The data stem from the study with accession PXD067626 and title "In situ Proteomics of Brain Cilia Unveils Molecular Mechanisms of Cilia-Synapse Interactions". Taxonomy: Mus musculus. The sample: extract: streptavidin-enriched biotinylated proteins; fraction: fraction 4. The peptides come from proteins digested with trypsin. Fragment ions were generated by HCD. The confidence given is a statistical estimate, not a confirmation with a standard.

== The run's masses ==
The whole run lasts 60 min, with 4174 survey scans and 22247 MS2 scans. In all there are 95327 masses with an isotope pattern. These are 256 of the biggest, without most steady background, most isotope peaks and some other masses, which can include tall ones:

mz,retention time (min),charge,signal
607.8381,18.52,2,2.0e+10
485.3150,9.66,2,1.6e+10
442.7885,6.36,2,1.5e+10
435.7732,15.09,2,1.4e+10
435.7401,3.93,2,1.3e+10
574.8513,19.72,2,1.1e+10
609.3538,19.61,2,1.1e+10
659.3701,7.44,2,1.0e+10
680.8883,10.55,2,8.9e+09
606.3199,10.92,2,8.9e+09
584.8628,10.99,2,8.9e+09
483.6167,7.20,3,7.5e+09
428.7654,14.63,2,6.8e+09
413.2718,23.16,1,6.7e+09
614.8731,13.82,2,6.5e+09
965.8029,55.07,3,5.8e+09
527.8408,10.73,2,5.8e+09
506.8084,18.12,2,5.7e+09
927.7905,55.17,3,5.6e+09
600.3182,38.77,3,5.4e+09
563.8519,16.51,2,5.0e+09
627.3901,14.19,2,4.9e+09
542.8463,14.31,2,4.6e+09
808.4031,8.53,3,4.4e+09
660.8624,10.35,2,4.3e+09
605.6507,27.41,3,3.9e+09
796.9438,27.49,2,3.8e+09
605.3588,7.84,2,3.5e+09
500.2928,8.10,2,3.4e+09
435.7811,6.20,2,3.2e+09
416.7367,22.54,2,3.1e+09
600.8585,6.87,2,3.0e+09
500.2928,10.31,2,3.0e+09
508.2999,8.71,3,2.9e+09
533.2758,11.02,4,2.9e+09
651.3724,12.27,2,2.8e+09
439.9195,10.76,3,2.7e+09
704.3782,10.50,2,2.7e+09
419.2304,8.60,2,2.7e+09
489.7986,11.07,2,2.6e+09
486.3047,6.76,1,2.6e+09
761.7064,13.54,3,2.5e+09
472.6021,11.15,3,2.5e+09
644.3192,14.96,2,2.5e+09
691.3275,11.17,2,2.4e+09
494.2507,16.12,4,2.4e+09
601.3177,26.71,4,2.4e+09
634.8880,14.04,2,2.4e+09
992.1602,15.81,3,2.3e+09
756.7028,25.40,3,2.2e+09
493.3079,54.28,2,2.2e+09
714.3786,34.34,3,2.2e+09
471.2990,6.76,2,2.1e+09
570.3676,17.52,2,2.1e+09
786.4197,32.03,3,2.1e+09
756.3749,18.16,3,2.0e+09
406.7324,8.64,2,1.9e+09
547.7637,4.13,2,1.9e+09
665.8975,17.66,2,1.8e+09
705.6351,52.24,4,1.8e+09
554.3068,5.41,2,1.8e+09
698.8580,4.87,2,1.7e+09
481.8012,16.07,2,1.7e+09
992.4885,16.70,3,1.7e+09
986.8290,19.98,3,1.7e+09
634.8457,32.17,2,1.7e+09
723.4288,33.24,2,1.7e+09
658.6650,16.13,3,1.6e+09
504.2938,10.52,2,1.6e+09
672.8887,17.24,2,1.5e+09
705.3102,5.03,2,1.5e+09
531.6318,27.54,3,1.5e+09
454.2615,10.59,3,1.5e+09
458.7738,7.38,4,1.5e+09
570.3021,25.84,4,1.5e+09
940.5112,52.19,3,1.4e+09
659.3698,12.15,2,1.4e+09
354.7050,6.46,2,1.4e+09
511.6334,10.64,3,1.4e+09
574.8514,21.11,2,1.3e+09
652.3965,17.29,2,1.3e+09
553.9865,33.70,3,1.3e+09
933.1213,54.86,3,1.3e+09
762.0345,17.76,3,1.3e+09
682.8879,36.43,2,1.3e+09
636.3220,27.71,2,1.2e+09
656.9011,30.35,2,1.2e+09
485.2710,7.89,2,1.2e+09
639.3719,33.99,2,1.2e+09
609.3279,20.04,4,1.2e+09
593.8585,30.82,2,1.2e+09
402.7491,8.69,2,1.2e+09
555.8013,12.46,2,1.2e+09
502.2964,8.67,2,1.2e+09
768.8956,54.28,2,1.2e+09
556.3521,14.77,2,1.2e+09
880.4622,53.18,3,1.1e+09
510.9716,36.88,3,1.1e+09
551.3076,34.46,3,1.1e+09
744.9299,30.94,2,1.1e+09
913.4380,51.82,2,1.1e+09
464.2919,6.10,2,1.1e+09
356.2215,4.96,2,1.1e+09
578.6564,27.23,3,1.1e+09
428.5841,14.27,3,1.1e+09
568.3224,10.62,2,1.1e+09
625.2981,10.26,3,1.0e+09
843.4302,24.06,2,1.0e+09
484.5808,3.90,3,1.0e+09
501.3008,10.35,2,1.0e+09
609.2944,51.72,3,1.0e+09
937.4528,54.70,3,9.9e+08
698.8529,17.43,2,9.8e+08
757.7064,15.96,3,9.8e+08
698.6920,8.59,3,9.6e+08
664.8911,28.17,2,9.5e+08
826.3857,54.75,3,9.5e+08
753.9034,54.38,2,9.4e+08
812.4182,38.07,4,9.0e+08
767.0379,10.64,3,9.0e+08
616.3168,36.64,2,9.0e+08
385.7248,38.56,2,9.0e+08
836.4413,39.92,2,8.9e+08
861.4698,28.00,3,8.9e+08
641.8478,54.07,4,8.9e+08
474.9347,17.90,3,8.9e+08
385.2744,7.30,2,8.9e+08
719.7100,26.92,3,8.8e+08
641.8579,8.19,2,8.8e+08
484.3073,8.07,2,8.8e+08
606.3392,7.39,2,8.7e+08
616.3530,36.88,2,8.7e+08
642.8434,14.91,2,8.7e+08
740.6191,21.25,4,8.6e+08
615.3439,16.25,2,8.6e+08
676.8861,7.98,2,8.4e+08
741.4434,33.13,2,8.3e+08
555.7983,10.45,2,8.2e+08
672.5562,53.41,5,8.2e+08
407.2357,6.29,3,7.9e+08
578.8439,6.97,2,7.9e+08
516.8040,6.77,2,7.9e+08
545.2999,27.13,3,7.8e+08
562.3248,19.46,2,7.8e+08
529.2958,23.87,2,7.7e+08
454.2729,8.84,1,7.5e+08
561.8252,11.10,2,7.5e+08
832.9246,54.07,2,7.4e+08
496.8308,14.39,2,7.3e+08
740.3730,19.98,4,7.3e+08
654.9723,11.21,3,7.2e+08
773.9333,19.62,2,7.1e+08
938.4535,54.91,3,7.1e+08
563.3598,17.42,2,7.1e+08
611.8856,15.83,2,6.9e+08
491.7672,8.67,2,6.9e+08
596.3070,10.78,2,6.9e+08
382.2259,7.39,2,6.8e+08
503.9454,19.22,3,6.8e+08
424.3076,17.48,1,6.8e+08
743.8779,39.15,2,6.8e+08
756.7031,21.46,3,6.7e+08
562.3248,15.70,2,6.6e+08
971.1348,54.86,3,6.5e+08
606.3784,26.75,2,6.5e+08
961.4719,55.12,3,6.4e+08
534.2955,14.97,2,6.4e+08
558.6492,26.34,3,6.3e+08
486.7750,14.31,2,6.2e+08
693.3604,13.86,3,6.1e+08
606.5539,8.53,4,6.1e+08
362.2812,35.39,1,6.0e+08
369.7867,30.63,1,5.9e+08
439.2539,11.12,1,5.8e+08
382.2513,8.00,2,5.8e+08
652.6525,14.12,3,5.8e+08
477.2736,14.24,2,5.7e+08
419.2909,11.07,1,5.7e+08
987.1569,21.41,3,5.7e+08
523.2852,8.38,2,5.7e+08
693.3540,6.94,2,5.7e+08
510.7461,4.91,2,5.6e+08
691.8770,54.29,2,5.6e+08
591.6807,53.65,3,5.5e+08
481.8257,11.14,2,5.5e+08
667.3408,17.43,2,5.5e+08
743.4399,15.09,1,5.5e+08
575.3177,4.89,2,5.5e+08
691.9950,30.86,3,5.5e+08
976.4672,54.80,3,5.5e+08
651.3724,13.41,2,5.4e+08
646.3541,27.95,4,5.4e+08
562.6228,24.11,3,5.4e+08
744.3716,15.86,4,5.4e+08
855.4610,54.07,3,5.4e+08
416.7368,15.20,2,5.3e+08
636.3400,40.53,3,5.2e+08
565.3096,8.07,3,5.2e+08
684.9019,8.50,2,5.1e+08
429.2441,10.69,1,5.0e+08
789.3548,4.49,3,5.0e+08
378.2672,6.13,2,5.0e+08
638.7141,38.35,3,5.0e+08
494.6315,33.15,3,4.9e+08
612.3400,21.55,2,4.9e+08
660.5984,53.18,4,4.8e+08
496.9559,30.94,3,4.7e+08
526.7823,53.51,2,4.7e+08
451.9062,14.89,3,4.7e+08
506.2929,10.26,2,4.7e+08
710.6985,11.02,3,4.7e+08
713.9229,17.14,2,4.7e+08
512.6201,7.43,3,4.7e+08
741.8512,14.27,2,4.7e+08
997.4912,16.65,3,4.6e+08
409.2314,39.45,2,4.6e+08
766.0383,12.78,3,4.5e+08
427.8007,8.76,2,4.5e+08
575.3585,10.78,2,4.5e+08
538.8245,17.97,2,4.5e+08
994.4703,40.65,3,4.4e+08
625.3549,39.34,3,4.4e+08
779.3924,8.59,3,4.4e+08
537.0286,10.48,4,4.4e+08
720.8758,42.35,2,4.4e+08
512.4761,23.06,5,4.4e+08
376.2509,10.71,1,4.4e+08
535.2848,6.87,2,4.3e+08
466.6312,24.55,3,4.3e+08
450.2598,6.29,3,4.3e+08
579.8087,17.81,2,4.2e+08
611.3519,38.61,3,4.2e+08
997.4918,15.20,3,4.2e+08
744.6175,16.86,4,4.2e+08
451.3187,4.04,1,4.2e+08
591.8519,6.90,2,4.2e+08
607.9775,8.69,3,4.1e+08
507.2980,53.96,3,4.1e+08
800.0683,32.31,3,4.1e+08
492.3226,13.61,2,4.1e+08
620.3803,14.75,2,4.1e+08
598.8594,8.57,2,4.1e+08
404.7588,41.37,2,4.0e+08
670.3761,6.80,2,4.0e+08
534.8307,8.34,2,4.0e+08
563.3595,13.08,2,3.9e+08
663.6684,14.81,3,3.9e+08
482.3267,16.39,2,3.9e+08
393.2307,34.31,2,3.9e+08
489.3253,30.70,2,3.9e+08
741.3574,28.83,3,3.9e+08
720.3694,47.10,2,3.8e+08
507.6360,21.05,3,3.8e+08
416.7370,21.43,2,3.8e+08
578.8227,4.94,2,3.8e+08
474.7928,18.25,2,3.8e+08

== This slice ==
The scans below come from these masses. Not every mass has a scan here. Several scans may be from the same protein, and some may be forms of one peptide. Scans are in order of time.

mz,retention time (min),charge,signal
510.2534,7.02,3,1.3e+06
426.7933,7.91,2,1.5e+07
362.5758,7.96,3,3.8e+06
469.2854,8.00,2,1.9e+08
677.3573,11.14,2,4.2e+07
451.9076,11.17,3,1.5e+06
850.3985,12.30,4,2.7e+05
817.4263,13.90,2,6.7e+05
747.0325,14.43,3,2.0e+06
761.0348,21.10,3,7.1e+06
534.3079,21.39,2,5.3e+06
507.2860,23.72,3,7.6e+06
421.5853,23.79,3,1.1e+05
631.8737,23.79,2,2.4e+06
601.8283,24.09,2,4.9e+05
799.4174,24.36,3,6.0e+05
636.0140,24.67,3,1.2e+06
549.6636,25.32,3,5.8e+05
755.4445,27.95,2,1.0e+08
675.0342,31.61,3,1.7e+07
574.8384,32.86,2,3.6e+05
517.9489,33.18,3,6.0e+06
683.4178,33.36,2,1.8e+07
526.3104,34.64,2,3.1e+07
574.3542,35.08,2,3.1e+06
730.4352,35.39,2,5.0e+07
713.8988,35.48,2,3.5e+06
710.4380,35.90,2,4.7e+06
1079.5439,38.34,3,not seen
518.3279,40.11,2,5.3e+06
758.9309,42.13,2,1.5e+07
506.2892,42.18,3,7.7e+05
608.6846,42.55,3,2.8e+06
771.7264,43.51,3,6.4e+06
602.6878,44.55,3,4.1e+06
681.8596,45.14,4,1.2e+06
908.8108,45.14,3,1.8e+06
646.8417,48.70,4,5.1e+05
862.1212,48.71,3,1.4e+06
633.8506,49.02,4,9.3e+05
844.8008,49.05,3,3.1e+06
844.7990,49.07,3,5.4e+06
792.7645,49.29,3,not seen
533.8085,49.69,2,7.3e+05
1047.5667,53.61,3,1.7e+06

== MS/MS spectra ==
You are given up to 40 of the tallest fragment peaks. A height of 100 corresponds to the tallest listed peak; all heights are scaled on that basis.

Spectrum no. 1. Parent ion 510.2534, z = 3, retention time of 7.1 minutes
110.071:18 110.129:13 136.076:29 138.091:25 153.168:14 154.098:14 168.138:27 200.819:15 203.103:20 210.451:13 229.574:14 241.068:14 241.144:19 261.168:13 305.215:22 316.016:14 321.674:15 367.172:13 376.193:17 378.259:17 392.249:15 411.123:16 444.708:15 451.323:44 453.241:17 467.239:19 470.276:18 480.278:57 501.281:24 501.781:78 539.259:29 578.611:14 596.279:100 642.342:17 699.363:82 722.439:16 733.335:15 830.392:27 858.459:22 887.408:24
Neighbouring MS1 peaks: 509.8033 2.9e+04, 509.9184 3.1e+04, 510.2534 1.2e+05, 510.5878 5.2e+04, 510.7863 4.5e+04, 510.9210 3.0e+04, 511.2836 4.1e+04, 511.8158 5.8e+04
Candidate sequences: {"(+304.21)-SSYGPHGYGSGR": 0.99}
Protein: Hornerin (HRNR, Q86YZ3, Homo sapiens), a common contaminant
Peak assignments:
immonium H: 110.071
immonium Y: 136.076
tag ion: 305.215
y7²⁺: 367.172
y4: 376.193
b1: 392.249
b6²⁺: 467.239
y5: 539.259
y6: 596.279
b3: 642.342
b4: 699.363
y7: 733.335
y8: 830.392
y9: 887.408

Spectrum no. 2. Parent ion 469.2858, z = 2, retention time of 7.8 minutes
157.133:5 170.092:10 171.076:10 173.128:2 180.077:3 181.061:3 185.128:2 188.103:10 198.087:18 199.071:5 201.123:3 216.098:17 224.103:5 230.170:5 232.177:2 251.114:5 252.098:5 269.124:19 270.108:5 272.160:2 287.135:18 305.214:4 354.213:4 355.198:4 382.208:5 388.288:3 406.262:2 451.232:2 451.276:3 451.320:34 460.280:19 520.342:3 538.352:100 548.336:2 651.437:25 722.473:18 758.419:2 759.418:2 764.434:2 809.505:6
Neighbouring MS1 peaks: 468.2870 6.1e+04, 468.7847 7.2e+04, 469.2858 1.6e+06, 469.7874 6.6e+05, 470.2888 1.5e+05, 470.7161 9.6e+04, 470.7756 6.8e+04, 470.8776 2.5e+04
Candidate sequences: {"AGSAISK(+304.21)": 0.99}
Protein: Endonuclease 8-like 3 (Neil3, Q8K203)
Peak assignments:
int(AI-CO): 157.133
int(IS-CO): 173.128
int(AI): 185.128
a3: 188.103
b3-H2O: 198.087
int(IS): 201.123
b3: 216.098
b4-H2O: 269.124
int(SAI): 272.160
b4: 287.135
tag ion: 305.214
b5-H2O: 382.208
y1: 451.320
p-H2O²⁺: 460.280
y2-H2O: 520.342
y2: 538.352
y3: 651.437
y4: 722.473
y5: 809.505

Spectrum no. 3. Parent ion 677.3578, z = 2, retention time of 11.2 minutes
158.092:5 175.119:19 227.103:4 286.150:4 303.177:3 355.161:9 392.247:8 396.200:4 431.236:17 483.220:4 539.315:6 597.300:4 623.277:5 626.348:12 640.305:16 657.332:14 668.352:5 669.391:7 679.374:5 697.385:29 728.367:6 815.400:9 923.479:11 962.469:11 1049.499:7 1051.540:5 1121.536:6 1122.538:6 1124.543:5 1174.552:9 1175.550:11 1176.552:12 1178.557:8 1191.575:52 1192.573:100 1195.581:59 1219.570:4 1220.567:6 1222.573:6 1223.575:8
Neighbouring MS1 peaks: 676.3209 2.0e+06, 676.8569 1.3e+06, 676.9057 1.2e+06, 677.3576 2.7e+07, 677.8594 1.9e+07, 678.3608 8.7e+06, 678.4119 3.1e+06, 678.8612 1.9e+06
Candidate sequences: {"(+304.21)-SFSAPEQQR": 0.99}
Protein: Catalase (Cat, P24270)
Peak assignments:
y1-NH3: 158.092
y1: 175.119
y2-NH3: 286.150
y2: 303.177
int(PEQ): 355.161
b1: 392.247
y3: 431.236
int(PEQQ): 483.220
b2: 539.315
b3: 626.348
y5-NH3: 640.305
y5: 657.332
p-H2O²⁺: 668.352
a4: 669.391
b4-H2O: 679.374
b4: 697.385
y6: 728.367
y7: 815.400
b6: 923.479
y8: 962.469
b7: 1051.540

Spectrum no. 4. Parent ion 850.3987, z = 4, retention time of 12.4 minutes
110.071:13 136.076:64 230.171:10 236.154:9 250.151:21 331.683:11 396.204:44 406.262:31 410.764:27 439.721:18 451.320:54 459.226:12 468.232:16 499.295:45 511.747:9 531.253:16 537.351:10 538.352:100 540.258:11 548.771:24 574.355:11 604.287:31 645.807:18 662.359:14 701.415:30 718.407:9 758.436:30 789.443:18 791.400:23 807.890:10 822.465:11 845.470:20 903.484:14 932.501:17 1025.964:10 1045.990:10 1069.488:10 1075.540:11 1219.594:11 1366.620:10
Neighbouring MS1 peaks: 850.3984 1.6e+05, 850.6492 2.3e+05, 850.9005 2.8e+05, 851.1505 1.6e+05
Candidate sequences: {"(+304.21)-GHYESGSGQTSGFGQHESGSGQSSGYSK(+304.21)": 0.99}
Protein: Hornerin (HRNR, Q86YZ3, Homo sapiens), a common contaminant
Peak assignments:
immonium H: 110.071
immonium Y: 136.076
b2²⁺: 250.151
b3²⁺: 331.683
b4²⁺: 396.204
b5²⁺: 439.721
y1: 451.320
b6-H2O²⁺: 459.226
b6²⁺: 468.232
b2: 499.295
b7²⁺: 511.747
b8-H2O²⁺: 531.253
y2: 538.352
b8²⁺: 540.258
b9²⁺: 604.287
b10-H2O²⁺: 645.807
b3: 662.359
y3: 701.415
y4: 758.436
b4: 791.400
y13²⁺: 807.890
y5: 845.470
y6: 932.501
b17²⁺: 1025.964
y18²⁺: 1045.990
b18²⁺: 1069.488

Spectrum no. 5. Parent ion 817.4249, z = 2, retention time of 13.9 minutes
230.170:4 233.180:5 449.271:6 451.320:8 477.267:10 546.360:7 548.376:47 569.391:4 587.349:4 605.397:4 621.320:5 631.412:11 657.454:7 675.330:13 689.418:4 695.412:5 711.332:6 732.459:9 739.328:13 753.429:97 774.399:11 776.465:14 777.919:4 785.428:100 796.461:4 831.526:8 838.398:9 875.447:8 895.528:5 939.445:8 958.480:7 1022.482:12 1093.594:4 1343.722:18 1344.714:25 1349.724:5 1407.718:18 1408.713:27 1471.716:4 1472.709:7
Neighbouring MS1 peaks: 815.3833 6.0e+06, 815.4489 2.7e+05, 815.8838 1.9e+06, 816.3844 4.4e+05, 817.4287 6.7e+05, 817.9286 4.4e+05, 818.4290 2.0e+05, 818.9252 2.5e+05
Candidate sequences: {"(+304.21)-GDM(+15.99)DVTM(+15.99)PK(+304.21)": 0.99}
Protein: AHNAK nucleoprotein (Ahnak, E9Q616)
Peak assignments:
a2: 449.271
y1: 451.320
b2: 477.267
y2: 548.376
y3-CH4SO: 631.412
b4-CH4SO: 675.330
y3: 695.412
a4: 711.332
y4-CH4SO: 732.459
b4: 739.328
b5-CH4SO: 774.399
p-CH4SO²⁺: 785.428
y4: 796.461
y5-CH4SO: 831.526
b5: 838.398
b6-CH4SO: 875.447
y5: 895.528
b6: 939.445
b7-CH4SO: 1022.482
y7-CH4SO: 1093.594

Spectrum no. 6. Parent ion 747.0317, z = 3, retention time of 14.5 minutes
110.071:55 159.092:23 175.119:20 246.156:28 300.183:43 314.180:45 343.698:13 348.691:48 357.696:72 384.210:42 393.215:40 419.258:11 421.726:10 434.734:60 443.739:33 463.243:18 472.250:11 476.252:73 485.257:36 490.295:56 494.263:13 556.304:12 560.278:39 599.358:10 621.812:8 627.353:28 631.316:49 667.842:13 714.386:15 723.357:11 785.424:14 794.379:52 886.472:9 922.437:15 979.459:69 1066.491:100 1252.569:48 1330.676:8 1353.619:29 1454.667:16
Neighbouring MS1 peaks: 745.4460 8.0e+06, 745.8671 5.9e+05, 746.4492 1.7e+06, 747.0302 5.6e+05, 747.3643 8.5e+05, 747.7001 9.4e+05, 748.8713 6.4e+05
Candidate sequences: {"(+304.21)-NAHSATTWSGQYAGGAEAR": 0.75}
Peak assignments:
immonium H: 110.071
immonium W: 159.092
y1: 175.119
y2: 246.156
b3²⁺: 314.180
b4-H2O²⁺: 348.691
b4²⁺: 357.696
b5-H2O²⁺: 384.210
b5²⁺: 393.215
b1: 419.258
b6-H2O²⁺: 434.734
b6²⁺: 443.739
b7-H2O²⁺: 485.257
b2: 490.295
b7²⁺: 494.263
y6: 560.278
a3: 599.358
b9-H2O²⁺: 621.812
b3: 627.353
y7: 631.316
b4: 714.386
b11²⁺: 723.357
b5: 785.424
y8: 794.379
b6: 886.472
y9: 922.437
y10: 979.459
y11: 1066.491
y12: 1252.569
y13: 1353.619
y14: 1454.667

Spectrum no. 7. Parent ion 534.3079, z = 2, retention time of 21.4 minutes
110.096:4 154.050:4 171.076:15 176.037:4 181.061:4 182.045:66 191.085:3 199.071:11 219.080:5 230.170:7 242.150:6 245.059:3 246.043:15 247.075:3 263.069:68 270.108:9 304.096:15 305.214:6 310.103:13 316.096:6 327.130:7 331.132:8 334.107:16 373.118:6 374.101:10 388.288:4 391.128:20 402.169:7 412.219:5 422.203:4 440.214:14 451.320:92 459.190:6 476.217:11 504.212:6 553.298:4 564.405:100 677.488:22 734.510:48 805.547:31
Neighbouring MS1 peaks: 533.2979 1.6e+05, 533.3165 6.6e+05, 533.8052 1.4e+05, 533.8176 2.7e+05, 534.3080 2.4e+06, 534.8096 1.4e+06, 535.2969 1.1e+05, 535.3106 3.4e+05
Candidate sequences: {"(+42.01)-M(+15.99)SGGLLK(+304.21)": 0.90, "(+42.01)-M(+15.99)GSGLLK(+304.21)": 0.05}
Protein: Nuclear cap-binding protein subunit 2 (Ncbp2, Q9CQ49)
Peak assignments for the leading candidate:
b3-CH4SO: 270.108
tag ion: 305.214
b3-H2O: 316.096
b4-CH4SO: 327.130
b3: 334.107
b4-H2O: 373.118
b4: 391.128
b5-CH4SO: 440.214
y1: 451.320
a5: 476.217
b5: 504.212
b6-CH4SO: 553.298
y2: 564.405
y3: 677.488
y4: 734.510

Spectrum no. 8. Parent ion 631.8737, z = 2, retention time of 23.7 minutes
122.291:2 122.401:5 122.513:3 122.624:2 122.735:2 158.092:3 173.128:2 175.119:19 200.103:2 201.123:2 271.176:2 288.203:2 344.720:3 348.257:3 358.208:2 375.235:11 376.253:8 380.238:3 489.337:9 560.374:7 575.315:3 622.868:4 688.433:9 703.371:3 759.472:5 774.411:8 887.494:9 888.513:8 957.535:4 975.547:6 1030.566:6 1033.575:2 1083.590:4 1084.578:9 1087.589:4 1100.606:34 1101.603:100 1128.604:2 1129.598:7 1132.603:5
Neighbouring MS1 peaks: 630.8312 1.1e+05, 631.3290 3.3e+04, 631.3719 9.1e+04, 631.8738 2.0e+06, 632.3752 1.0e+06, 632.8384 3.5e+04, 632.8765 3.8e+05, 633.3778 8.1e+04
Candidate sequences: {"(+304.21)-AIAQAESLR": 0.99}
Protein: Small ribosomal subunit protein uS3 (Rps3, P62908)
Peak assignments:
y1-NH3: 158.092
y1: 175.119
y2-NH3: 271.176
y2: 288.203
a1: 348.257
y3-NH3: 358.208
y3: 375.235
b1: 376.253
b2: 489.337
b3: 560.374
y5: 575.315
p-H2O²⁺: 622.868
b4: 688.433
y6: 703.371
b5: 759.472
y7: 774.411
y8: 887.494
b6: 888.513
b7-H2O: 957.535
b7: 975.547

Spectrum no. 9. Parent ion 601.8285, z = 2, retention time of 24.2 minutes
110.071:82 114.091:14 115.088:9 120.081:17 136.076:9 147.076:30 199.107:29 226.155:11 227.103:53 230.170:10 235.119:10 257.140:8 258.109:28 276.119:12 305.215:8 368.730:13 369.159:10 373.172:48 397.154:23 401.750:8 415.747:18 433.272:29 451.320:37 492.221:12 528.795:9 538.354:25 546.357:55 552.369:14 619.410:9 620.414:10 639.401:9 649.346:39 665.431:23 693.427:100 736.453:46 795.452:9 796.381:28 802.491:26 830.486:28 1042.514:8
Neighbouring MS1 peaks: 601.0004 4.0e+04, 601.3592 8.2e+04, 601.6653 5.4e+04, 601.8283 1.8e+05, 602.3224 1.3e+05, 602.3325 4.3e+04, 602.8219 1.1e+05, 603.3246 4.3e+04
Candidate sequences: {"(+304.21)-QLFHPEQ": 0.99}
Protein: Tubulin alpha-4A chain (Tuba4a, P68368) (or a close relative)
Peak assignments:
immonium H: 110.071
immonium F: 120.081
y1: 147.076
int(PE-CO): 199.107
int(PE): 227.103
int(HP): 235.119
y2-H2O: 258.109
y2: 276.119
tag ion: 305.215
y3: 373.172
b4²⁺: 415.747
b1: 433.272
y4-H2O: 492.221
b6²⁺: 528.795
b2: 546.357
a3: 665.431
b3: 693.427
a4: 802.491
b4: 830.486

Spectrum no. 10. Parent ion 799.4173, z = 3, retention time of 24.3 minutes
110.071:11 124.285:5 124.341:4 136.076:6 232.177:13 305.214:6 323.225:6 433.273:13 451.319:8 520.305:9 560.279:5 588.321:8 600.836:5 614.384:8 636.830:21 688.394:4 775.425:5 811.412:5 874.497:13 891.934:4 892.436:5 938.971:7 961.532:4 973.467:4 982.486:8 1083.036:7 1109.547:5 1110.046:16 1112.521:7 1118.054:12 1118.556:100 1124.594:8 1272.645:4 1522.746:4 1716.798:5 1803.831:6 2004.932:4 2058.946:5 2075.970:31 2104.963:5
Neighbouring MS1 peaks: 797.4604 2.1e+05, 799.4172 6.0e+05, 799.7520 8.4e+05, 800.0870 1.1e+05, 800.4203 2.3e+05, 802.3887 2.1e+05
Candidate sequences: {"(+304.21)-QSPASPERDYSPYYK(+304.21)": 0.99}
Peak assignments:
immonium Y: 136.076
tag ion: 305.214
b1: 433.273
y1: 451.319
b2: 520.305
y2: 614.384
b9²⁺: 636.830
b4: 688.394
b5: 775.425
y10²⁺: 811.412
y4: 874.497
b13²⁺: 891.934
b13²⁺ M+1: 892.436
y13²⁺: 938.971
y5: 961.532
b14²⁺: 973.467
y14²⁺: 982.486
y6: 1124.594
b9: 1272.645
b11: 1522.746

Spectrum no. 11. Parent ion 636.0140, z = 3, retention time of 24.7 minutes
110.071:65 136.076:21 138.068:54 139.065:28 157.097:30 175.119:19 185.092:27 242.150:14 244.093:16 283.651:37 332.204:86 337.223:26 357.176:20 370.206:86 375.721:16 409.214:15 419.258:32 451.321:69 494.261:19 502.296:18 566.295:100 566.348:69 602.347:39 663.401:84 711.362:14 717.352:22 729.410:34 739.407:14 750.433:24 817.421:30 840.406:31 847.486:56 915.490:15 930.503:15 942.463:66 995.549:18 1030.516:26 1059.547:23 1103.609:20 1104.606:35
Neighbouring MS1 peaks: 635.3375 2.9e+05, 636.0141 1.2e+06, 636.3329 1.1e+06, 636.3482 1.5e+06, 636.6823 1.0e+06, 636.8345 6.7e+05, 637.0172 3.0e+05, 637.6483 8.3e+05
Candidate sequences: {"(+304.21)-NM(+15.99)PPGIEPSPDK(+304.21)": 0.98}
Protein: Catalase (Cat, P24270)
Peak assignments:
int(PS-CO): 157.097
int(PS): 185.092
y3²⁺: 332.204
y4²⁺: 375.721
b1: 419.258
y1: 451.321
int(PPGIE): 494.261
b2-CH4SO: 502.296
b2: 566.295
y2: 566.348
y3: 663.401
y4: 750.433
b5: 817.421
y5: 847.486
b6: 930.503
b7-CH4SO: 995.549
b7: 1059.547

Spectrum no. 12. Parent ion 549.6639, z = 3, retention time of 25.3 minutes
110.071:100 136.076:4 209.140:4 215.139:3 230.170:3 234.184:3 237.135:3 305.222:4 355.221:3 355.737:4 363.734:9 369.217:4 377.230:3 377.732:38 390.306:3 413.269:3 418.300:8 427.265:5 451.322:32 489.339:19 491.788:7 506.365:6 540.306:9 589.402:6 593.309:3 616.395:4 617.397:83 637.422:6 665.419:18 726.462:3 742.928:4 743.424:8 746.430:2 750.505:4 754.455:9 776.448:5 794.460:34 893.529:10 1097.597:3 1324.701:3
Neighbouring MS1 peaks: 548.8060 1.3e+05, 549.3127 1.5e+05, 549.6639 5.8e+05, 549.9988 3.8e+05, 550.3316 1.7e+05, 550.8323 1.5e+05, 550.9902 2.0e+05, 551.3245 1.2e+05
Candidate sequences: {"(+304.21)-IAQHVEDVK(+304.21)": 0.99}
Protein: Syntaxin-2 (Stx2, Q00262)
Peak assignments:
immonium H: 110.071
int(HV-CO): 209.140
int(HV): 237.135
b4-NH3²⁺: 369.217
b4²⁺: 377.732
a1: 390.306
b1: 418.300
b5²⁺: 427.265
y1: 451.322
b2: 489.339
b6²⁺: 491.788
a3: 589.402
b3: 617.397
y3: 665.419
a4: 726.462
b4: 754.455
y4-H2O: 776.448
y4: 794.460
y5: 893.529
b7: 1097.597

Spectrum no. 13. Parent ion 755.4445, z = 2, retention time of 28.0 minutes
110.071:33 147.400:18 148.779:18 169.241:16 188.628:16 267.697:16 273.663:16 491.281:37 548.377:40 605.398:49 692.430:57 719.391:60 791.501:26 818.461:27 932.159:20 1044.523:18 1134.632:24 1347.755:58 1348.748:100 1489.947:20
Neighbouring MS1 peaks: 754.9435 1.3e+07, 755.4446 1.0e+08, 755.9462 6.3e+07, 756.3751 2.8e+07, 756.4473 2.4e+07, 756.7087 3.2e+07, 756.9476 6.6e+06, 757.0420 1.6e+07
Candidate sequences: no peptide assigned

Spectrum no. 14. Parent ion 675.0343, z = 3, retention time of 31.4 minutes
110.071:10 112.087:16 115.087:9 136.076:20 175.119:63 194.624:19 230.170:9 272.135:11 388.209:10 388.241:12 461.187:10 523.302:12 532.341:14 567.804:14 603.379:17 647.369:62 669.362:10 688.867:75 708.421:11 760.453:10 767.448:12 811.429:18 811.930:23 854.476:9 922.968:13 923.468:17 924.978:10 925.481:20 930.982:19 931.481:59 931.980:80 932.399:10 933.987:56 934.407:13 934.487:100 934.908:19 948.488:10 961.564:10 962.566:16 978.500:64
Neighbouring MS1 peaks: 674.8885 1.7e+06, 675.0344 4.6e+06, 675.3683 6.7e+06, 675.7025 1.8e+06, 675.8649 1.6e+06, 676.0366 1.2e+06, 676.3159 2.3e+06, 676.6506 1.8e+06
Candidate sequences: {"(+304.21)-NLDIERPTYTNLNR": 0.99}
Protein: Tubulin alpha-4A chain (Tuba4a, P68368) (or a close relative)
Peak assignments:
immonium R-NH3: 112.087
immonium Y: 136.076
y1: 175.119
y2-NH3: 272.135
b6²⁺: 523.302
b2: 532.341
y9²⁺: 567.804
b3: 647.369
p-NH3³⁺: 669.362
y11²⁺: 688.867
b4: 760.453
b11²⁺: 811.429
b11²⁺ M+1: 811.930
y8: 978.500

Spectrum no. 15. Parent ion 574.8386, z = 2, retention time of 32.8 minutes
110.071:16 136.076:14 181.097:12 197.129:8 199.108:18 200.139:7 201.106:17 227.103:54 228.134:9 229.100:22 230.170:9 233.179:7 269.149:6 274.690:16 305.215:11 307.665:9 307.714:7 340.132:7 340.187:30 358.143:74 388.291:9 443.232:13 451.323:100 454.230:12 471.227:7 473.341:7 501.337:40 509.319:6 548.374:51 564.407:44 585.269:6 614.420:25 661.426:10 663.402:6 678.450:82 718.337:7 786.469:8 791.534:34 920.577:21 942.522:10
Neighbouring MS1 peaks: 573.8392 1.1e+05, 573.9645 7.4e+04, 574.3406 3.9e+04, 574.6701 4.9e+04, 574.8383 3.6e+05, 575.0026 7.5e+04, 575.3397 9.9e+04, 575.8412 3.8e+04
Candidate sequences: {"MPEINIK(+304.21)": 0.99}
Protein: AHNAK nucleoprotein (Ahnak, E9Q616)
Peak assignments:
int(PE-CO): 199.108
int(IN-CO): 200.139
a2: 201.106
int(PE): 227.103
int(IN): 228.134
b2: 229.100
tag ion: 305.215
b3-H2O: 340.132
int(PEI): 340.187
b3: 358.143
a4: 443.232
y1: 451.323
int(PEIN): 454.230
b4: 471.227
y6²⁺: 509.319
y2: 564.407
b5: 585.269
y3-NH3: 661.426
y3: 678.450
y4: 791.534
y5: 920.577

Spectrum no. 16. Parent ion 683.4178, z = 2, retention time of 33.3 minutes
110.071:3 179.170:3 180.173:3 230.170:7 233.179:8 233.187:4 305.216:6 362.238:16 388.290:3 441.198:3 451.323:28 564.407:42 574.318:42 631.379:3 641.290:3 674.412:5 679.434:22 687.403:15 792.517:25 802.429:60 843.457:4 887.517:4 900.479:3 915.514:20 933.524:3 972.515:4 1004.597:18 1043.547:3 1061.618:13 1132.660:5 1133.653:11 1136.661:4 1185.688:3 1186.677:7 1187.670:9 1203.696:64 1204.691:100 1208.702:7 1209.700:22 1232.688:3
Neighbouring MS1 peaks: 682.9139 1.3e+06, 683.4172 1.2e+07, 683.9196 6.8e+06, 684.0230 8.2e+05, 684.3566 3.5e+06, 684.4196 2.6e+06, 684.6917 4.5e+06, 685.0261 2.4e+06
Candidate sequences: {"(+304.21)-GPDIDIK(+304.21)": 0.95}
Protein: AHNAK nucleoprotein (Ahnak, E9Q616)
Peak assignments:
tag ion: 305.216
b1: 362.238
int(PDID): 441.198
y1: 451.323
y2: 564.407
b3: 574.318
p-H2O²⁺: 674.412
y3: 679.434
b4: 687.403
y4: 792.517
b5: 802.429
a6: 887.517
b6: 915.514
y6: 1004.597

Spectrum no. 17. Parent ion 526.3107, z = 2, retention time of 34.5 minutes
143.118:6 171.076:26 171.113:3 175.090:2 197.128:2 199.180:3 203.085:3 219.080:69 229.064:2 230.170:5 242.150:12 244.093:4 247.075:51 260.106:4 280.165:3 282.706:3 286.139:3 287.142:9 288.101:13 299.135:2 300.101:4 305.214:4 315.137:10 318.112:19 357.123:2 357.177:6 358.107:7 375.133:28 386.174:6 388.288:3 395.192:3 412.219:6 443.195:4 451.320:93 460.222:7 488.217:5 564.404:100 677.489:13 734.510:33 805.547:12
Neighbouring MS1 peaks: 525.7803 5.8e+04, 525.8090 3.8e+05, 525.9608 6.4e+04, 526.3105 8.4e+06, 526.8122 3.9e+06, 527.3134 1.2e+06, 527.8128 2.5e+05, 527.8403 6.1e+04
Against scan 7, the neutral mass is about 15.99 Da lighter. Shared peaks include that scan's y1, y2, y3 and y4. Shifted by that mass: scan 7's b3 to 318.112, b4 to 375.133, b5 to 488.217.
Candidate sequences: {"(+42.01)-MSGGLLK(+304.21)": 0.95}
Protein: Nuclear cap-binding protein subunit 2 (Ncbp2, Q9CQ49)
Peak assignments:
int(GL-CO): 143.118
int(GL): 171.113
b3-H2O: 300.101
tag ion: 305.214
b3: 318.112
b4-H2O: 357.123
b4: 375.133
y1: 451.320
a5: 460.222
b5: 488.217
y2: 564.404
y3: 677.489
y4: 734.510

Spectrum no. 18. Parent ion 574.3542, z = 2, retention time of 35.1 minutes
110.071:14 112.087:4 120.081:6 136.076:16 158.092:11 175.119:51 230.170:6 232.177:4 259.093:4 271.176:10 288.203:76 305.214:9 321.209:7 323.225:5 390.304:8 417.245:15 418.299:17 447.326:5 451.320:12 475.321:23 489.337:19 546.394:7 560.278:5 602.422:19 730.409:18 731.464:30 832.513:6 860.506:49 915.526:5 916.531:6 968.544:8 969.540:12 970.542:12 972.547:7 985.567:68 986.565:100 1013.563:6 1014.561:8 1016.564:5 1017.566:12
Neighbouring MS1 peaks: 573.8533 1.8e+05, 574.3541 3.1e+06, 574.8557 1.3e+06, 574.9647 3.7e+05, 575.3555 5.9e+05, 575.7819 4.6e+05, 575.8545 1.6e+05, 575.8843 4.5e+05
Candidate sequences: {"(+304.21)-IAIEEIR": 0.98}
Protein: Acyl-CoA dehydrogenase family member 11 (Acad11, Q80XL6) (or a close relative)
Peak assignments:
immonium R-NH3: 112.087
y1-NH3: 158.092
y1: 175.119
int(EE): 259.093
y2-NH3: 271.176
y2: 288.203
tag ion: 305.214
a1: 390.304
y3: 417.245
b1: 418.299
b2: 489.337
b3: 602.422
y6: 730.409
b4: 731.464
a5: 832.513
b5: 860.506

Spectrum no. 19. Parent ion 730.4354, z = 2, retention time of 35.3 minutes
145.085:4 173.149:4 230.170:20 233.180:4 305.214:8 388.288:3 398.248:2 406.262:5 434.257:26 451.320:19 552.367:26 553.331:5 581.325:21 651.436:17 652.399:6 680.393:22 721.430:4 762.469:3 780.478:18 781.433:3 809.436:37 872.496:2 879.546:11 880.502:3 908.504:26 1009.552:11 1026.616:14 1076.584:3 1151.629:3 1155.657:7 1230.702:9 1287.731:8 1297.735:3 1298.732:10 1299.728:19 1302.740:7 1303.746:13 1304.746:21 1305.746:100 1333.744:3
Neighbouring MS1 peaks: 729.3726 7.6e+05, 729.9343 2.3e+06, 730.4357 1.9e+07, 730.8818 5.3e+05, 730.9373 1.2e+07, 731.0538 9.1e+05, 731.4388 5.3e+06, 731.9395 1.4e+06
Candidate sequences: {"(+304.21)-EFLDVTK(+304.21)": 0.95}
Protein: Cystatin domain-containing protein 1 (Cstdc1, Q8VII3)
Peak assignments:
tag ion: 305.214
a1: 406.262
b1: 434.257
y1: 451.320
y2: 552.367
a2: 553.331
b2: 581.325
y3: 651.436
p-H2O²⁺: 721.430
b4: 809.436
y5: 879.546
b5: 908.504
b6: 1009.552
y6: 1026.616

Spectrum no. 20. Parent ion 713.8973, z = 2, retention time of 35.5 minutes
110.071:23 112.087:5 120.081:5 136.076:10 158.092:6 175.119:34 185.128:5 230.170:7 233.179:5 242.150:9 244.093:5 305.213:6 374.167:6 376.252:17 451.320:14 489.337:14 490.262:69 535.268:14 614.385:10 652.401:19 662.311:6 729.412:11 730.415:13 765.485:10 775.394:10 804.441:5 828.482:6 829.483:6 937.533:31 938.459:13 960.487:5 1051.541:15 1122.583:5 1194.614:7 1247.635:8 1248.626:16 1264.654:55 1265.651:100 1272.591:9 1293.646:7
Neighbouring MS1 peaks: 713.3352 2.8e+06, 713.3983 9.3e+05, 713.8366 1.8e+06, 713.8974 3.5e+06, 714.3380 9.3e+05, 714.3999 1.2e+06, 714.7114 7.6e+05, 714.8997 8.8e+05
Candidate sequences: {"(+304.21)-ALYLGDVSER": 0.99}
Protein: Coatomer subunit alpha (Copa, Q8CIE6)
Peak assignments:
immonium R-NH3: 112.087
immonium Y: 136.076
y1-NH3: 158.092
y1: 175.119
tag ion: 305.213
y3-NH3: 374.167
b1: 376.252
b2: 489.337
y4: 490.262
b3: 652.401
y6: 662.311
b4: 765.485
y7: 775.394
b6: 937.533
y8: 938.459
y9: 1051.541

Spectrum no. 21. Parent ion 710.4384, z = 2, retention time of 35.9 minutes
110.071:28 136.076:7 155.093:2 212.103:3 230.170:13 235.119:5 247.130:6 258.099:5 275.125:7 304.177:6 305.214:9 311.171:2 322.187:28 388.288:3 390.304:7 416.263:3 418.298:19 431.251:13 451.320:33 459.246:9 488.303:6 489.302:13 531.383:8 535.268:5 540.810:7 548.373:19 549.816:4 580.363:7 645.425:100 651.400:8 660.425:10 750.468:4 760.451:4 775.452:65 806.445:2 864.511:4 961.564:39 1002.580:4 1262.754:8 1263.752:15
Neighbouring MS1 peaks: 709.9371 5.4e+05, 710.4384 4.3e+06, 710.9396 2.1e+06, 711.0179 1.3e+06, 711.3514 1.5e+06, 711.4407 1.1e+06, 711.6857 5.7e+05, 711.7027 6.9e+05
Candidate sequences: {"(+304.21)-LLEDPPK(+304.21)": 0.99}
Protein: Glutamate rich 3 (Erich3, F6QRE9)
Peak assignments:
tag ion: 305.214
a1: 390.304
b1: 418.298
y1: 451.320
b2: 531.383
y2: 548.373
y3: 645.425
b3: 660.425
y4: 760.451
b4: 775.452
y6: 1002.580

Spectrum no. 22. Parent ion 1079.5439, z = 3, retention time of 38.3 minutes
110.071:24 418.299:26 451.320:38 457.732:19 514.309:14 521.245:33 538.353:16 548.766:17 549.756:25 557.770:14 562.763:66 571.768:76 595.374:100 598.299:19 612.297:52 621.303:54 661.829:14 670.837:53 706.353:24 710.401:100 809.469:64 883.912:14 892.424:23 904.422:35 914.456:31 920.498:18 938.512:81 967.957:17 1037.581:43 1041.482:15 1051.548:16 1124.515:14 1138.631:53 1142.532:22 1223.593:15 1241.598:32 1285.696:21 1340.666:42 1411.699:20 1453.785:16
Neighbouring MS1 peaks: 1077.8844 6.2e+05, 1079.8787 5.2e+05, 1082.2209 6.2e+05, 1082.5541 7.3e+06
Candidate sequences: {"(+304.21)-LHDEDHTVVASNNGSAFTVEVDGSK(+304.21)": 0.40}
Peak assignments:
immonium H: 110.071
b1: 418.299
y1: 451.320
b5²⁺: 457.732
y2: 538.353
y3: 595.374
y4: 710.401
y5: 809.469
b5: 914.456
y6-H2O: 920.498
y6: 938.512
b16-NH3²⁺: 967.957
y7: 1037.581
y8: 1138.631
y9: 1285.696

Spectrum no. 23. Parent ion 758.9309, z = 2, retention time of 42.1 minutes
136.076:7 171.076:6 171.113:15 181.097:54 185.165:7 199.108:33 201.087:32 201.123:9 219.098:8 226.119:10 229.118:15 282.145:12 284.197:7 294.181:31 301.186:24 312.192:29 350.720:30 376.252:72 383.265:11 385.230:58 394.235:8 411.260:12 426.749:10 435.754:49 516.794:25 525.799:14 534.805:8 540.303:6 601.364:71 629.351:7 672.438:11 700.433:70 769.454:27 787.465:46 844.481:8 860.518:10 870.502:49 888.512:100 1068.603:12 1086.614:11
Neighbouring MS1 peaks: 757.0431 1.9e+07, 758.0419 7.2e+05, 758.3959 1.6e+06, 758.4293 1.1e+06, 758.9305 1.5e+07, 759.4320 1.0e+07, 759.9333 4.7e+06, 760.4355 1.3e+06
Candidate sequences: {"(+304.21)-APQVSTPTLVEA": 0.99}
Protein: Albumin (Alb, P07724)
Peak assignments:
int(TP-CO): 171.113
int(TP-H2O): 181.097
int(TP): 199.108
y2-H2O: 201.087
int(VE-CO): 201.123
y2: 219.098
int(PQ): 226.119
int(VE): 229.118
int(PTL-H2O): 294.181
int(PTL): 312.192
b1: 376.252
int(PTLV): 411.260
int(PTLVE): 540.303
b3: 601.364
y6: 629.351
a4: 672.438
b4: 700.433
b5-H2O: 769.454
b5: 787.465
a6: 860.518
b6-H2O: 870.502
b6: 888.512
b8-H2O: 1068.603
b8: 1086.614

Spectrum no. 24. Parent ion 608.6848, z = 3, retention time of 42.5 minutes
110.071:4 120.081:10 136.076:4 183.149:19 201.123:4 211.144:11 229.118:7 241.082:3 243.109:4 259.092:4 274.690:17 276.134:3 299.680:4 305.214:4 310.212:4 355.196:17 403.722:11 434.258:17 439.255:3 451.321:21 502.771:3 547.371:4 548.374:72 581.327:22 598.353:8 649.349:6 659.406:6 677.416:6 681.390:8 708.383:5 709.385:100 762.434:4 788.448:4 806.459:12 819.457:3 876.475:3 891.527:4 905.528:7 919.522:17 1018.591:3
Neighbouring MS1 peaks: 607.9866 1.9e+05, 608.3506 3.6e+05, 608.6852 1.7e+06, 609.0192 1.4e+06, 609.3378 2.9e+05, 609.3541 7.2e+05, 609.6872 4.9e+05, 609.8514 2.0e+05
Candidate sequences: {"(+304.21)-EFQPLVEEPK(+304.21)": 0.99}
Protein: Albumin (Alb, P07724)
Peak assignments:
immonium F: 120.081
int(PL-CO): 183.149
int(VE-CO): 201.123
int(PL): 211.144
int(VE): 229.118
int(EE-H2O): 241.082
int(EE): 259.092
y2²⁺: 274.690
int(FQ): 276.134
tag ion: 305.214
int(PLV): 310.212
b1: 434.258
int(PLVE): 439.255
y1: 451.321
y2: 548.374
b2: 581.327
y3-H2O: 659.406
y3: 677.416
a3: 681.390
b3: 709.385
y4-H2O: 788.448
y4: 806.459
a5: 891.527
y5: 905.528
b5: 919.522
b6: 1018.591

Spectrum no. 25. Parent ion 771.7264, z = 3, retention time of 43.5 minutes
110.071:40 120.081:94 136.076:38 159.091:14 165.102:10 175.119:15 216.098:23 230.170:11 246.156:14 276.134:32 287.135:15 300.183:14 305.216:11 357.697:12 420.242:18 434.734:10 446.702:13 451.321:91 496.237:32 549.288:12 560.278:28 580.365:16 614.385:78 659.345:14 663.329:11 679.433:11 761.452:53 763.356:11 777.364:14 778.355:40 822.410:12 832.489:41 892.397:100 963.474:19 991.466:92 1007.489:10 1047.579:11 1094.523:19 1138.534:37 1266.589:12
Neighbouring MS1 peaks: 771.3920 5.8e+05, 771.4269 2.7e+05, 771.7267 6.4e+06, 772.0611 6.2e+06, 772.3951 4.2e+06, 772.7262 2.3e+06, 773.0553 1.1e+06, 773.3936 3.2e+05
Candidate sequences: {"(+304.21)-DENDNVFQSQAFYK(+304.21)": 0.99}
Protein: Acyl-coenzyme A amino acid N-acyltransferase 1 (Acnat1, A2AKK5) (or a close relative)
Peak assignments:
immonium F: 120.081
immonium Y: 136.076
int(QS): 216.098
int(FQ): 276.134
int(SQA): 287.135
tag ion: 305.216
b1: 420.242
y1: 451.321
b2: 549.288
y2: 614.385
b3: 663.329
y3: 761.452
b4: 778.355
y4: 832.489
b5: 892.397
a6: 963.474
b6: 991.466
y6: 1047.579
b7: 1138.534
b8: 1266.589

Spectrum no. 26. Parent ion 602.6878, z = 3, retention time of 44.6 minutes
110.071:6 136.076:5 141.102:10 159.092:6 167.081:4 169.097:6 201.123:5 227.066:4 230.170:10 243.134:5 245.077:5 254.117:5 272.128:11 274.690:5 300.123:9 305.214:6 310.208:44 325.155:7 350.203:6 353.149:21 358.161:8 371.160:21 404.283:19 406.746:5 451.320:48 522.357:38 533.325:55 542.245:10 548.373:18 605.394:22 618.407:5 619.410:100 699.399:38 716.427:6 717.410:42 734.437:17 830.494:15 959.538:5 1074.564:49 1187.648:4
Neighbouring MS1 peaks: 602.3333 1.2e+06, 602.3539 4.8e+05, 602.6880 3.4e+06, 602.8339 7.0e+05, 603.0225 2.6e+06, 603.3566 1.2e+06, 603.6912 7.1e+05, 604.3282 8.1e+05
Candidate sequences: {"(+304.21)-VEPSLEDLPAK(+304.21)": 0.99}
Protein: Ermin (Ermn, Q5EBJ4)
Peak assignments:
int(PA-CO): 141.102
int(PA): 169.097
int(SL): 201.123
int(ED-H2O): 227.066
int(LE): 243.134
int(ED): 245.077
tag ion: 305.214
y3²⁺: 310.208
int(LED): 358.161
b1: 404.283
y1: 451.320
y2: 522.357
b2: 533.325
int(PSLED): 542.245
y3: 619.410
b4-H2O: 699.399
b4: 717.410
b5: 830.494
b6: 959.538
b7: 1074.564
b8: 1187.648

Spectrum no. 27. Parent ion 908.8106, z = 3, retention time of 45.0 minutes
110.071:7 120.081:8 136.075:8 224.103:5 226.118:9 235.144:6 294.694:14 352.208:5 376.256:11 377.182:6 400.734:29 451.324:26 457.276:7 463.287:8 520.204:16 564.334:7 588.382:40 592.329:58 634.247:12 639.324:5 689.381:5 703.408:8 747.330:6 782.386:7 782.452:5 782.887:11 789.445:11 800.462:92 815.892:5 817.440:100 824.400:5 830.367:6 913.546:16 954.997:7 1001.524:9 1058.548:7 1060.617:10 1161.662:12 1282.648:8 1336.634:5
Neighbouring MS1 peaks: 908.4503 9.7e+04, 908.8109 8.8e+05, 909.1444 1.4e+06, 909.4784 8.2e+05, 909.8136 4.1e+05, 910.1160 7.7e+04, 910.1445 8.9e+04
Candidate sequences: {"(+304.21)-ASEPQPSGYDNLTFLPDHK(+304.21)": 0.99}
Protein: Cadherin-related family member 5 (Cdhr5, Q8VHF2)
Peak assignments:
immonium H: 110.071
immonium F: 120.081
immonium Y: 136.075
int(PQ): 226.118
y2²⁺: 294.694
y3²⁺: 352.208
b1: 376.256
y4²⁺: 400.734
y1: 451.324
y5²⁺: 457.276
b2: 463.287
int(PSGYD): 520.204
a3: 564.334
y2: 588.382
b3: 592.329
int(PSGYDN): 634.247
b4: 689.381
y3: 703.408
y4-H2O: 782.452
a5: 789.445
y4: 800.462
b5: 817.440
y5: 913.546
b7: 1001.524
b8: 1058.548
y6: 1060.617
y7: 1161.662
b10: 1336.634

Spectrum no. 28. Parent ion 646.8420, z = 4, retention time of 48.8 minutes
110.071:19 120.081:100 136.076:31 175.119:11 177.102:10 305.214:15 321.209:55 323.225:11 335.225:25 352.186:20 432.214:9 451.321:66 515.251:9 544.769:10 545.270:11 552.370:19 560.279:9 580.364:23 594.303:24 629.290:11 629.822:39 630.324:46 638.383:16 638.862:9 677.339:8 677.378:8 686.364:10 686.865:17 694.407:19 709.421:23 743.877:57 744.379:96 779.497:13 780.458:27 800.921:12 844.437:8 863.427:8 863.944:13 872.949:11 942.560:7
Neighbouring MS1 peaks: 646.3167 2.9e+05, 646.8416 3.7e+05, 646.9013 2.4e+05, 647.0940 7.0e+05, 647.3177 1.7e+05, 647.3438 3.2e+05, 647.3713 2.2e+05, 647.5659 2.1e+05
Candidate sequences: {"(+304.21)-GDRDDGPAVAIDLSGFNEK(+304.21)": 0.98}
Protein: Plastin-1 (Pls1, Q3V0K9)
Peak assignments:
immonium F: 120.081
tag ion: 305.214
b5²⁺: 432.214
y1: 451.321
b8²⁺: 544.769
b8²⁺ M+1: 545.270
y2: 580.364
b9²⁺: 594.303
b10²⁺: 629.822
b10²⁺ M+1: 630.324
y3-NH3: 677.378
b11²⁺: 686.364
y3: 694.407
b12²⁺: 743.877
b12²⁺ M+1: 744.379
b5: 863.427

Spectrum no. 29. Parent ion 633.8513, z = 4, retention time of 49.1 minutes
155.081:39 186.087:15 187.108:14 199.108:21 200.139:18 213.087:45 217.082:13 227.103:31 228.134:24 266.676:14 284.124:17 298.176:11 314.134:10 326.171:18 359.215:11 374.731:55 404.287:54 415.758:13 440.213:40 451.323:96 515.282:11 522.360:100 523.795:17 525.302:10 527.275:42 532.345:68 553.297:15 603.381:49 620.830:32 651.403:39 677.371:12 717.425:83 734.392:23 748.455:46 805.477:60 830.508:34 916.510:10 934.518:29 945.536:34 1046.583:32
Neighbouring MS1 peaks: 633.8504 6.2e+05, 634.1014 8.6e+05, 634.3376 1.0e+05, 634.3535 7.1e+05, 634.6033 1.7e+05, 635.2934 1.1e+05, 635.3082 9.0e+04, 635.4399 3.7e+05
Candidate sequences: {"(+304.21)-VQANLDTPDINIEGPEAK(+304.21)": 0.99}
Protein: AHNAK nucleoprotein (Ahnak, E9Q616)
Peak assignments:
int(GP): 155.081
int(AN): 186.087
int(TP): 199.108
int(NL-CO): 200.139
int(PD): 213.087
int(DT): 217.082
int(PE): 227.103
int(NL): 228.134
int(EGP): 284.124
int(DTP): 314.134
int(PDI): 326.171
y4²⁺: 374.731
b1: 404.287
int(PDIN): 440.213
y1: 451.323
y2: 522.360
b2: 532.345
int(PDINI): 553.297
b3: 603.381
y3: 651.403
b4: 717.425
y4: 748.455
y5: 805.477
b5: 830.508
y6-H2O: 916.510
y6: 934.518
b6: 945.536
b7: 1046.583

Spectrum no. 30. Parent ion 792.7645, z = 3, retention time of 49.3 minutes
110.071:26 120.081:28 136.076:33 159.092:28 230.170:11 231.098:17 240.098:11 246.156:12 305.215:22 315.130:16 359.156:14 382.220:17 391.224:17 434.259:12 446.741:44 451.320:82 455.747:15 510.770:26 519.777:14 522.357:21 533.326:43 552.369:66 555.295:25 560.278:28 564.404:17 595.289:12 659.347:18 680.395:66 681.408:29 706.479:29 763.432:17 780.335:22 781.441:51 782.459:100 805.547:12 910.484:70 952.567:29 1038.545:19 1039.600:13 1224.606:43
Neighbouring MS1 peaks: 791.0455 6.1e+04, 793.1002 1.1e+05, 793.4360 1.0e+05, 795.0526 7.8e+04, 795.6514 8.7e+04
Candidate sequences: {"(+304.21)-EVFTEQADLSGITETK(+304.21)": 0.99}
Protein: Serine protease inhibitor A3K (Serpina3k, P07759)
Peak assignments:
immonium F: 120.081
int(TE): 231.098
tag ion: 305.215
int(QAD): 315.130
int(TEQ): 359.156
b1: 434.259
y1: 451.320
b2: 533.326
y2: 552.369
b3: 680.395
y3: 681.408
b4-H2O: 763.432
b4: 781.441
y4: 782.459
b5: 910.484
y6: 952.567
b6: 1038.545
y7: 1039.600
b8: 1224.606

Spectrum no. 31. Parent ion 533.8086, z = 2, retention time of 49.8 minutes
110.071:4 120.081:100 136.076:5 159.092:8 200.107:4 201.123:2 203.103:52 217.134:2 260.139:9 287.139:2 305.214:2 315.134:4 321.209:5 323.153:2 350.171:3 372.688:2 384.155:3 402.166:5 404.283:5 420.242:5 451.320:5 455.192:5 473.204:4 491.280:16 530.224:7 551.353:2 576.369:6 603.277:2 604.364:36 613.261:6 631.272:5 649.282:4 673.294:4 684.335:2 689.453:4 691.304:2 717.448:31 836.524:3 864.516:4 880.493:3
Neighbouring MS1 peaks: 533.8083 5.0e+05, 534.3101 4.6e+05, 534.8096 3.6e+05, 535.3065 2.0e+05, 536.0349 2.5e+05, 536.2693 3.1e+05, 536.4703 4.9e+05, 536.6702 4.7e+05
Candidate sequences: {"(+304.21)-DAILFPS": 0.45, "(+304.21)-DALLFPS": 0.45}
Protein: Catalase (Cat, P24270)
Peak assignments for the leading candidate:
immonium F: 120.081
y2: 203.103
tag ion: 305.214
y3: 350.171
b1: 420.242
b2: 491.280
a3: 576.369
b3: 604.364
a4: 689.453
b4: 717.448
a5: 836.524
b5: 864.516

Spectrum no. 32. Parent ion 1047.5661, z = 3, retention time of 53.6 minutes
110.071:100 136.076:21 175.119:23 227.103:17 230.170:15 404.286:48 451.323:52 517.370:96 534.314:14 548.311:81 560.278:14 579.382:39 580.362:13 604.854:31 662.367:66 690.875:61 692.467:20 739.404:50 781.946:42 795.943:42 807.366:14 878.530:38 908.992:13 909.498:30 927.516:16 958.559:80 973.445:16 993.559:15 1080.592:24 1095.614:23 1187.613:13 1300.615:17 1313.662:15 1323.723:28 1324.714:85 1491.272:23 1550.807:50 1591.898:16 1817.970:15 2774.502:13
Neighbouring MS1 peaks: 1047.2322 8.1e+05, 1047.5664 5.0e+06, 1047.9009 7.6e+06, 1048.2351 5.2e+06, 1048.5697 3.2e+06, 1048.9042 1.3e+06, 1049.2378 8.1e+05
Candidate sequences: {"(+304.21)-VIPSQEHLDGPLPEPFSN(+0.98)GEIQK(+304.21)": 0.99}
Protein: Na(+)/H(+) exchange regulatory cofactor NHE-RF1 (Nherf1, P70441)
Peak assignments:
immonium H: 110.071
int(PE): 227.103
b1: 404.286
y1: 451.323
b2: 517.370
b7²⁺: 548.311
y2: 579.382
b8²⁺: 604.854
b9²⁺: 662.367
b10²⁺: 690.875
y3: 692.467
b11²⁺: 739.404
b12²⁺: 795.943
y5: 878.530
b14²⁺: 908.992
y14²⁺: 909.498
b6: 958.559
y6: 993.559
y7: 1080.592
b7: 1095.614
b9: 1323.723
y9: 1324.714
y11: 1550.807
y14: 1817.970

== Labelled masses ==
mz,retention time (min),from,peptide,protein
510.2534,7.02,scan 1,(+304.21)-SSYGPHGYGSGR,"HRNR of Homo sapiens, a contaminant"
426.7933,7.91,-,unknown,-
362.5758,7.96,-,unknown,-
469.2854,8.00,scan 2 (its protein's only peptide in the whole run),AGSAISK(+304.21),Neil3 (rests on one peptide)
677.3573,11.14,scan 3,(+304.21)-SFSAPEQQR,Cat
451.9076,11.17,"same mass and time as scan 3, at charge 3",(+304.21)-SFSAPEQQR,Cat
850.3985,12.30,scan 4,(+304.21)-GHYESGSGQTSGFGQHESGSGQSSGYSK(+304.21),"HRNR of Homo sapiens, a contaminant"
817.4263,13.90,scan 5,(+304.21)-GDM(+15.99)DVTM(+15.99)PK(+304.21),Ahnak
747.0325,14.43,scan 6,(+304.21)-NAHSATTWSGQYAGGAEAR (uncertain),-
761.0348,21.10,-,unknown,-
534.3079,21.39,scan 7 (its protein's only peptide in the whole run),(+42.01)-M(+15.99)SGGLLK(+304.21),Ncbp2 (rests on one peptide)
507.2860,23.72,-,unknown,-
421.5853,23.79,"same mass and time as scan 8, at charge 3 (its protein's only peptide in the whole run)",(+304.21)-AIAQAESLR,Rps3 (rests on one peptide)
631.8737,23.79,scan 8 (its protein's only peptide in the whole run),(+304.21)-AIAQAESLR,Rps3 (rests on one peptide)
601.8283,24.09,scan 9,(+304.21)-QLFHPEQ,Tuba4a (or a close relative)
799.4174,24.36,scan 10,(+304.21)-QSPASPERDYSPYYK(+304.21),-
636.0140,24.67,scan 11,(+304.21)-NM(+15.99)PPGIEPSPDK(+304.21),Cat
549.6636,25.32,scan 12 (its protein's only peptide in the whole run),(+304.21)-IAQHVEDVK(+304.21),Stx2 (rests on one peptide)
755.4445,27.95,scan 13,unknown,-
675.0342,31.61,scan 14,(+304.21)-NLDIERPTYTNLNR,Tuba4a (or a close relative)
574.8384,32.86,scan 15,MPEINIK(+304.21),Ahnak
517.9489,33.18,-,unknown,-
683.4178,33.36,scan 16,(+304.21)-GPDIDIK(+304.21),Ahnak
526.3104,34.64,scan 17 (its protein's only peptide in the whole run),(+42.01)-MSGGLLK(+304.21),Ncbp2 (rests on one peptide)
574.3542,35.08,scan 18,(+304.21)-IAIEEIR,Acad11 (or a close relative)
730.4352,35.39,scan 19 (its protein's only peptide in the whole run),(+304.21)-EFLDVTK(+304.21),Cstdc1 (rests on one peptide)
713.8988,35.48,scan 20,(+304.21)-ALYLGDVSER,Copa
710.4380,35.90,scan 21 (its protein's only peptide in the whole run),(+304.21)-LLEDPPK(+304.21),Erich3 (rests on one peptide)
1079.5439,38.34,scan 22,(+304.21)-LHDEDHTVVASNNGSAFTVEVDGSK(+304.21) (only a guess),-
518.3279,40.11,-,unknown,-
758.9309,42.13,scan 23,(+304.21)-APQVSTPTLVEA,Alb
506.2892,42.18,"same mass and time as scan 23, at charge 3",(+304.21)-APQVSTPTLVEA,Alb
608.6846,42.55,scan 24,(+304.21)-EFQPLVEEPK(+304.21),Alb
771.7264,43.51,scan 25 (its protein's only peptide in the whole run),(+304.21)-DENDNVFQSQAFYK(+304.21),Acnat1 (or a close relative) (rests on one peptide)
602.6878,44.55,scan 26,(+304.21)-VEPSLEDLPAK(+304.21),Ermn
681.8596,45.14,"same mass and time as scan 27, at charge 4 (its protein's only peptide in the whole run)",(+304.21)-ASEPQPSGYDNLTFLPDHK(+304.21),Cdhr5 (rests on one peptide)
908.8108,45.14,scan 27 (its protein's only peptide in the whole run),(+304.21)-ASEPQPSGYDNLTFLPDHK(+304.21),Cdhr5 (rests on one peptide)
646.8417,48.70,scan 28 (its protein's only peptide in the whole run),(+304.21)-GDRDDGPAVAIDLSGFNEK(+304.21),Pls1 (rests on one peptide)
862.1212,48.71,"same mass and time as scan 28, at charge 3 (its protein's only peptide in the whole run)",(+304.21)-GDRDDGPAVAIDLSGFNEK(+304.21),Pls1 (rests on one peptide)
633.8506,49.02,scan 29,(+304.21)-VQANLDTPDINIEGPEAK(+304.21),Ahnak
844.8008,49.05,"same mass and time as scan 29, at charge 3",(+304.21)-VQANLDTPDINIEGPEAK(+304.21),Ahnak
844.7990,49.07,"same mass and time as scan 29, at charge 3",(+304.21)-VQANLDTPDINIEGPEAK(+304.21),Ahnak
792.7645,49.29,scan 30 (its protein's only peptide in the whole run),(+304.21)-EVFTEQADLSGITETK(+304.21),Serpina3k (rests on one peptide)
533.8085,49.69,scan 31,(+304.21)-DAILFPS (I or L uncertain),Cat
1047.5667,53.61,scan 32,(+304.21)-VIPSQEHLDGPLPEPFSN(+0.98)GEIQK(+304.21),Nherf1

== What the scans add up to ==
- Scans 1 and 4: 2 peptides of Hornerin (HRNR, Q86YZ3, Homo sapiens), a common contaminant. These scans cover residues 336-363 and 556-567 of its 2850 residues.
- Scans 3, 11 and 31: 3 peptides of Catalase (Cat, P24270). These scans cover residues 157-163, 338-349 and 408-416 of its 527 residues.
- Scans 5, 15, 16 and 29: 4 peptides of AHNAK nucleoprotein (Ahnak, E9Q616). These scans cover residues 1349-1355, 1781-1789, 4617-4623 and 4944-4961 of its 5656 residues.
- Scans 9 and 14: 2 peptides of Tubulin alpha-4A chain (Tuba4a, P68368). These scans cover residues 85-91 and 216-229 of its 448 residues. Each could also come from a close relative.
- Scans 23 and 24: 2 peptides of Albumin (Alb, P07724). These scans cover residues 400-409 and 439-450 of its 608 residues.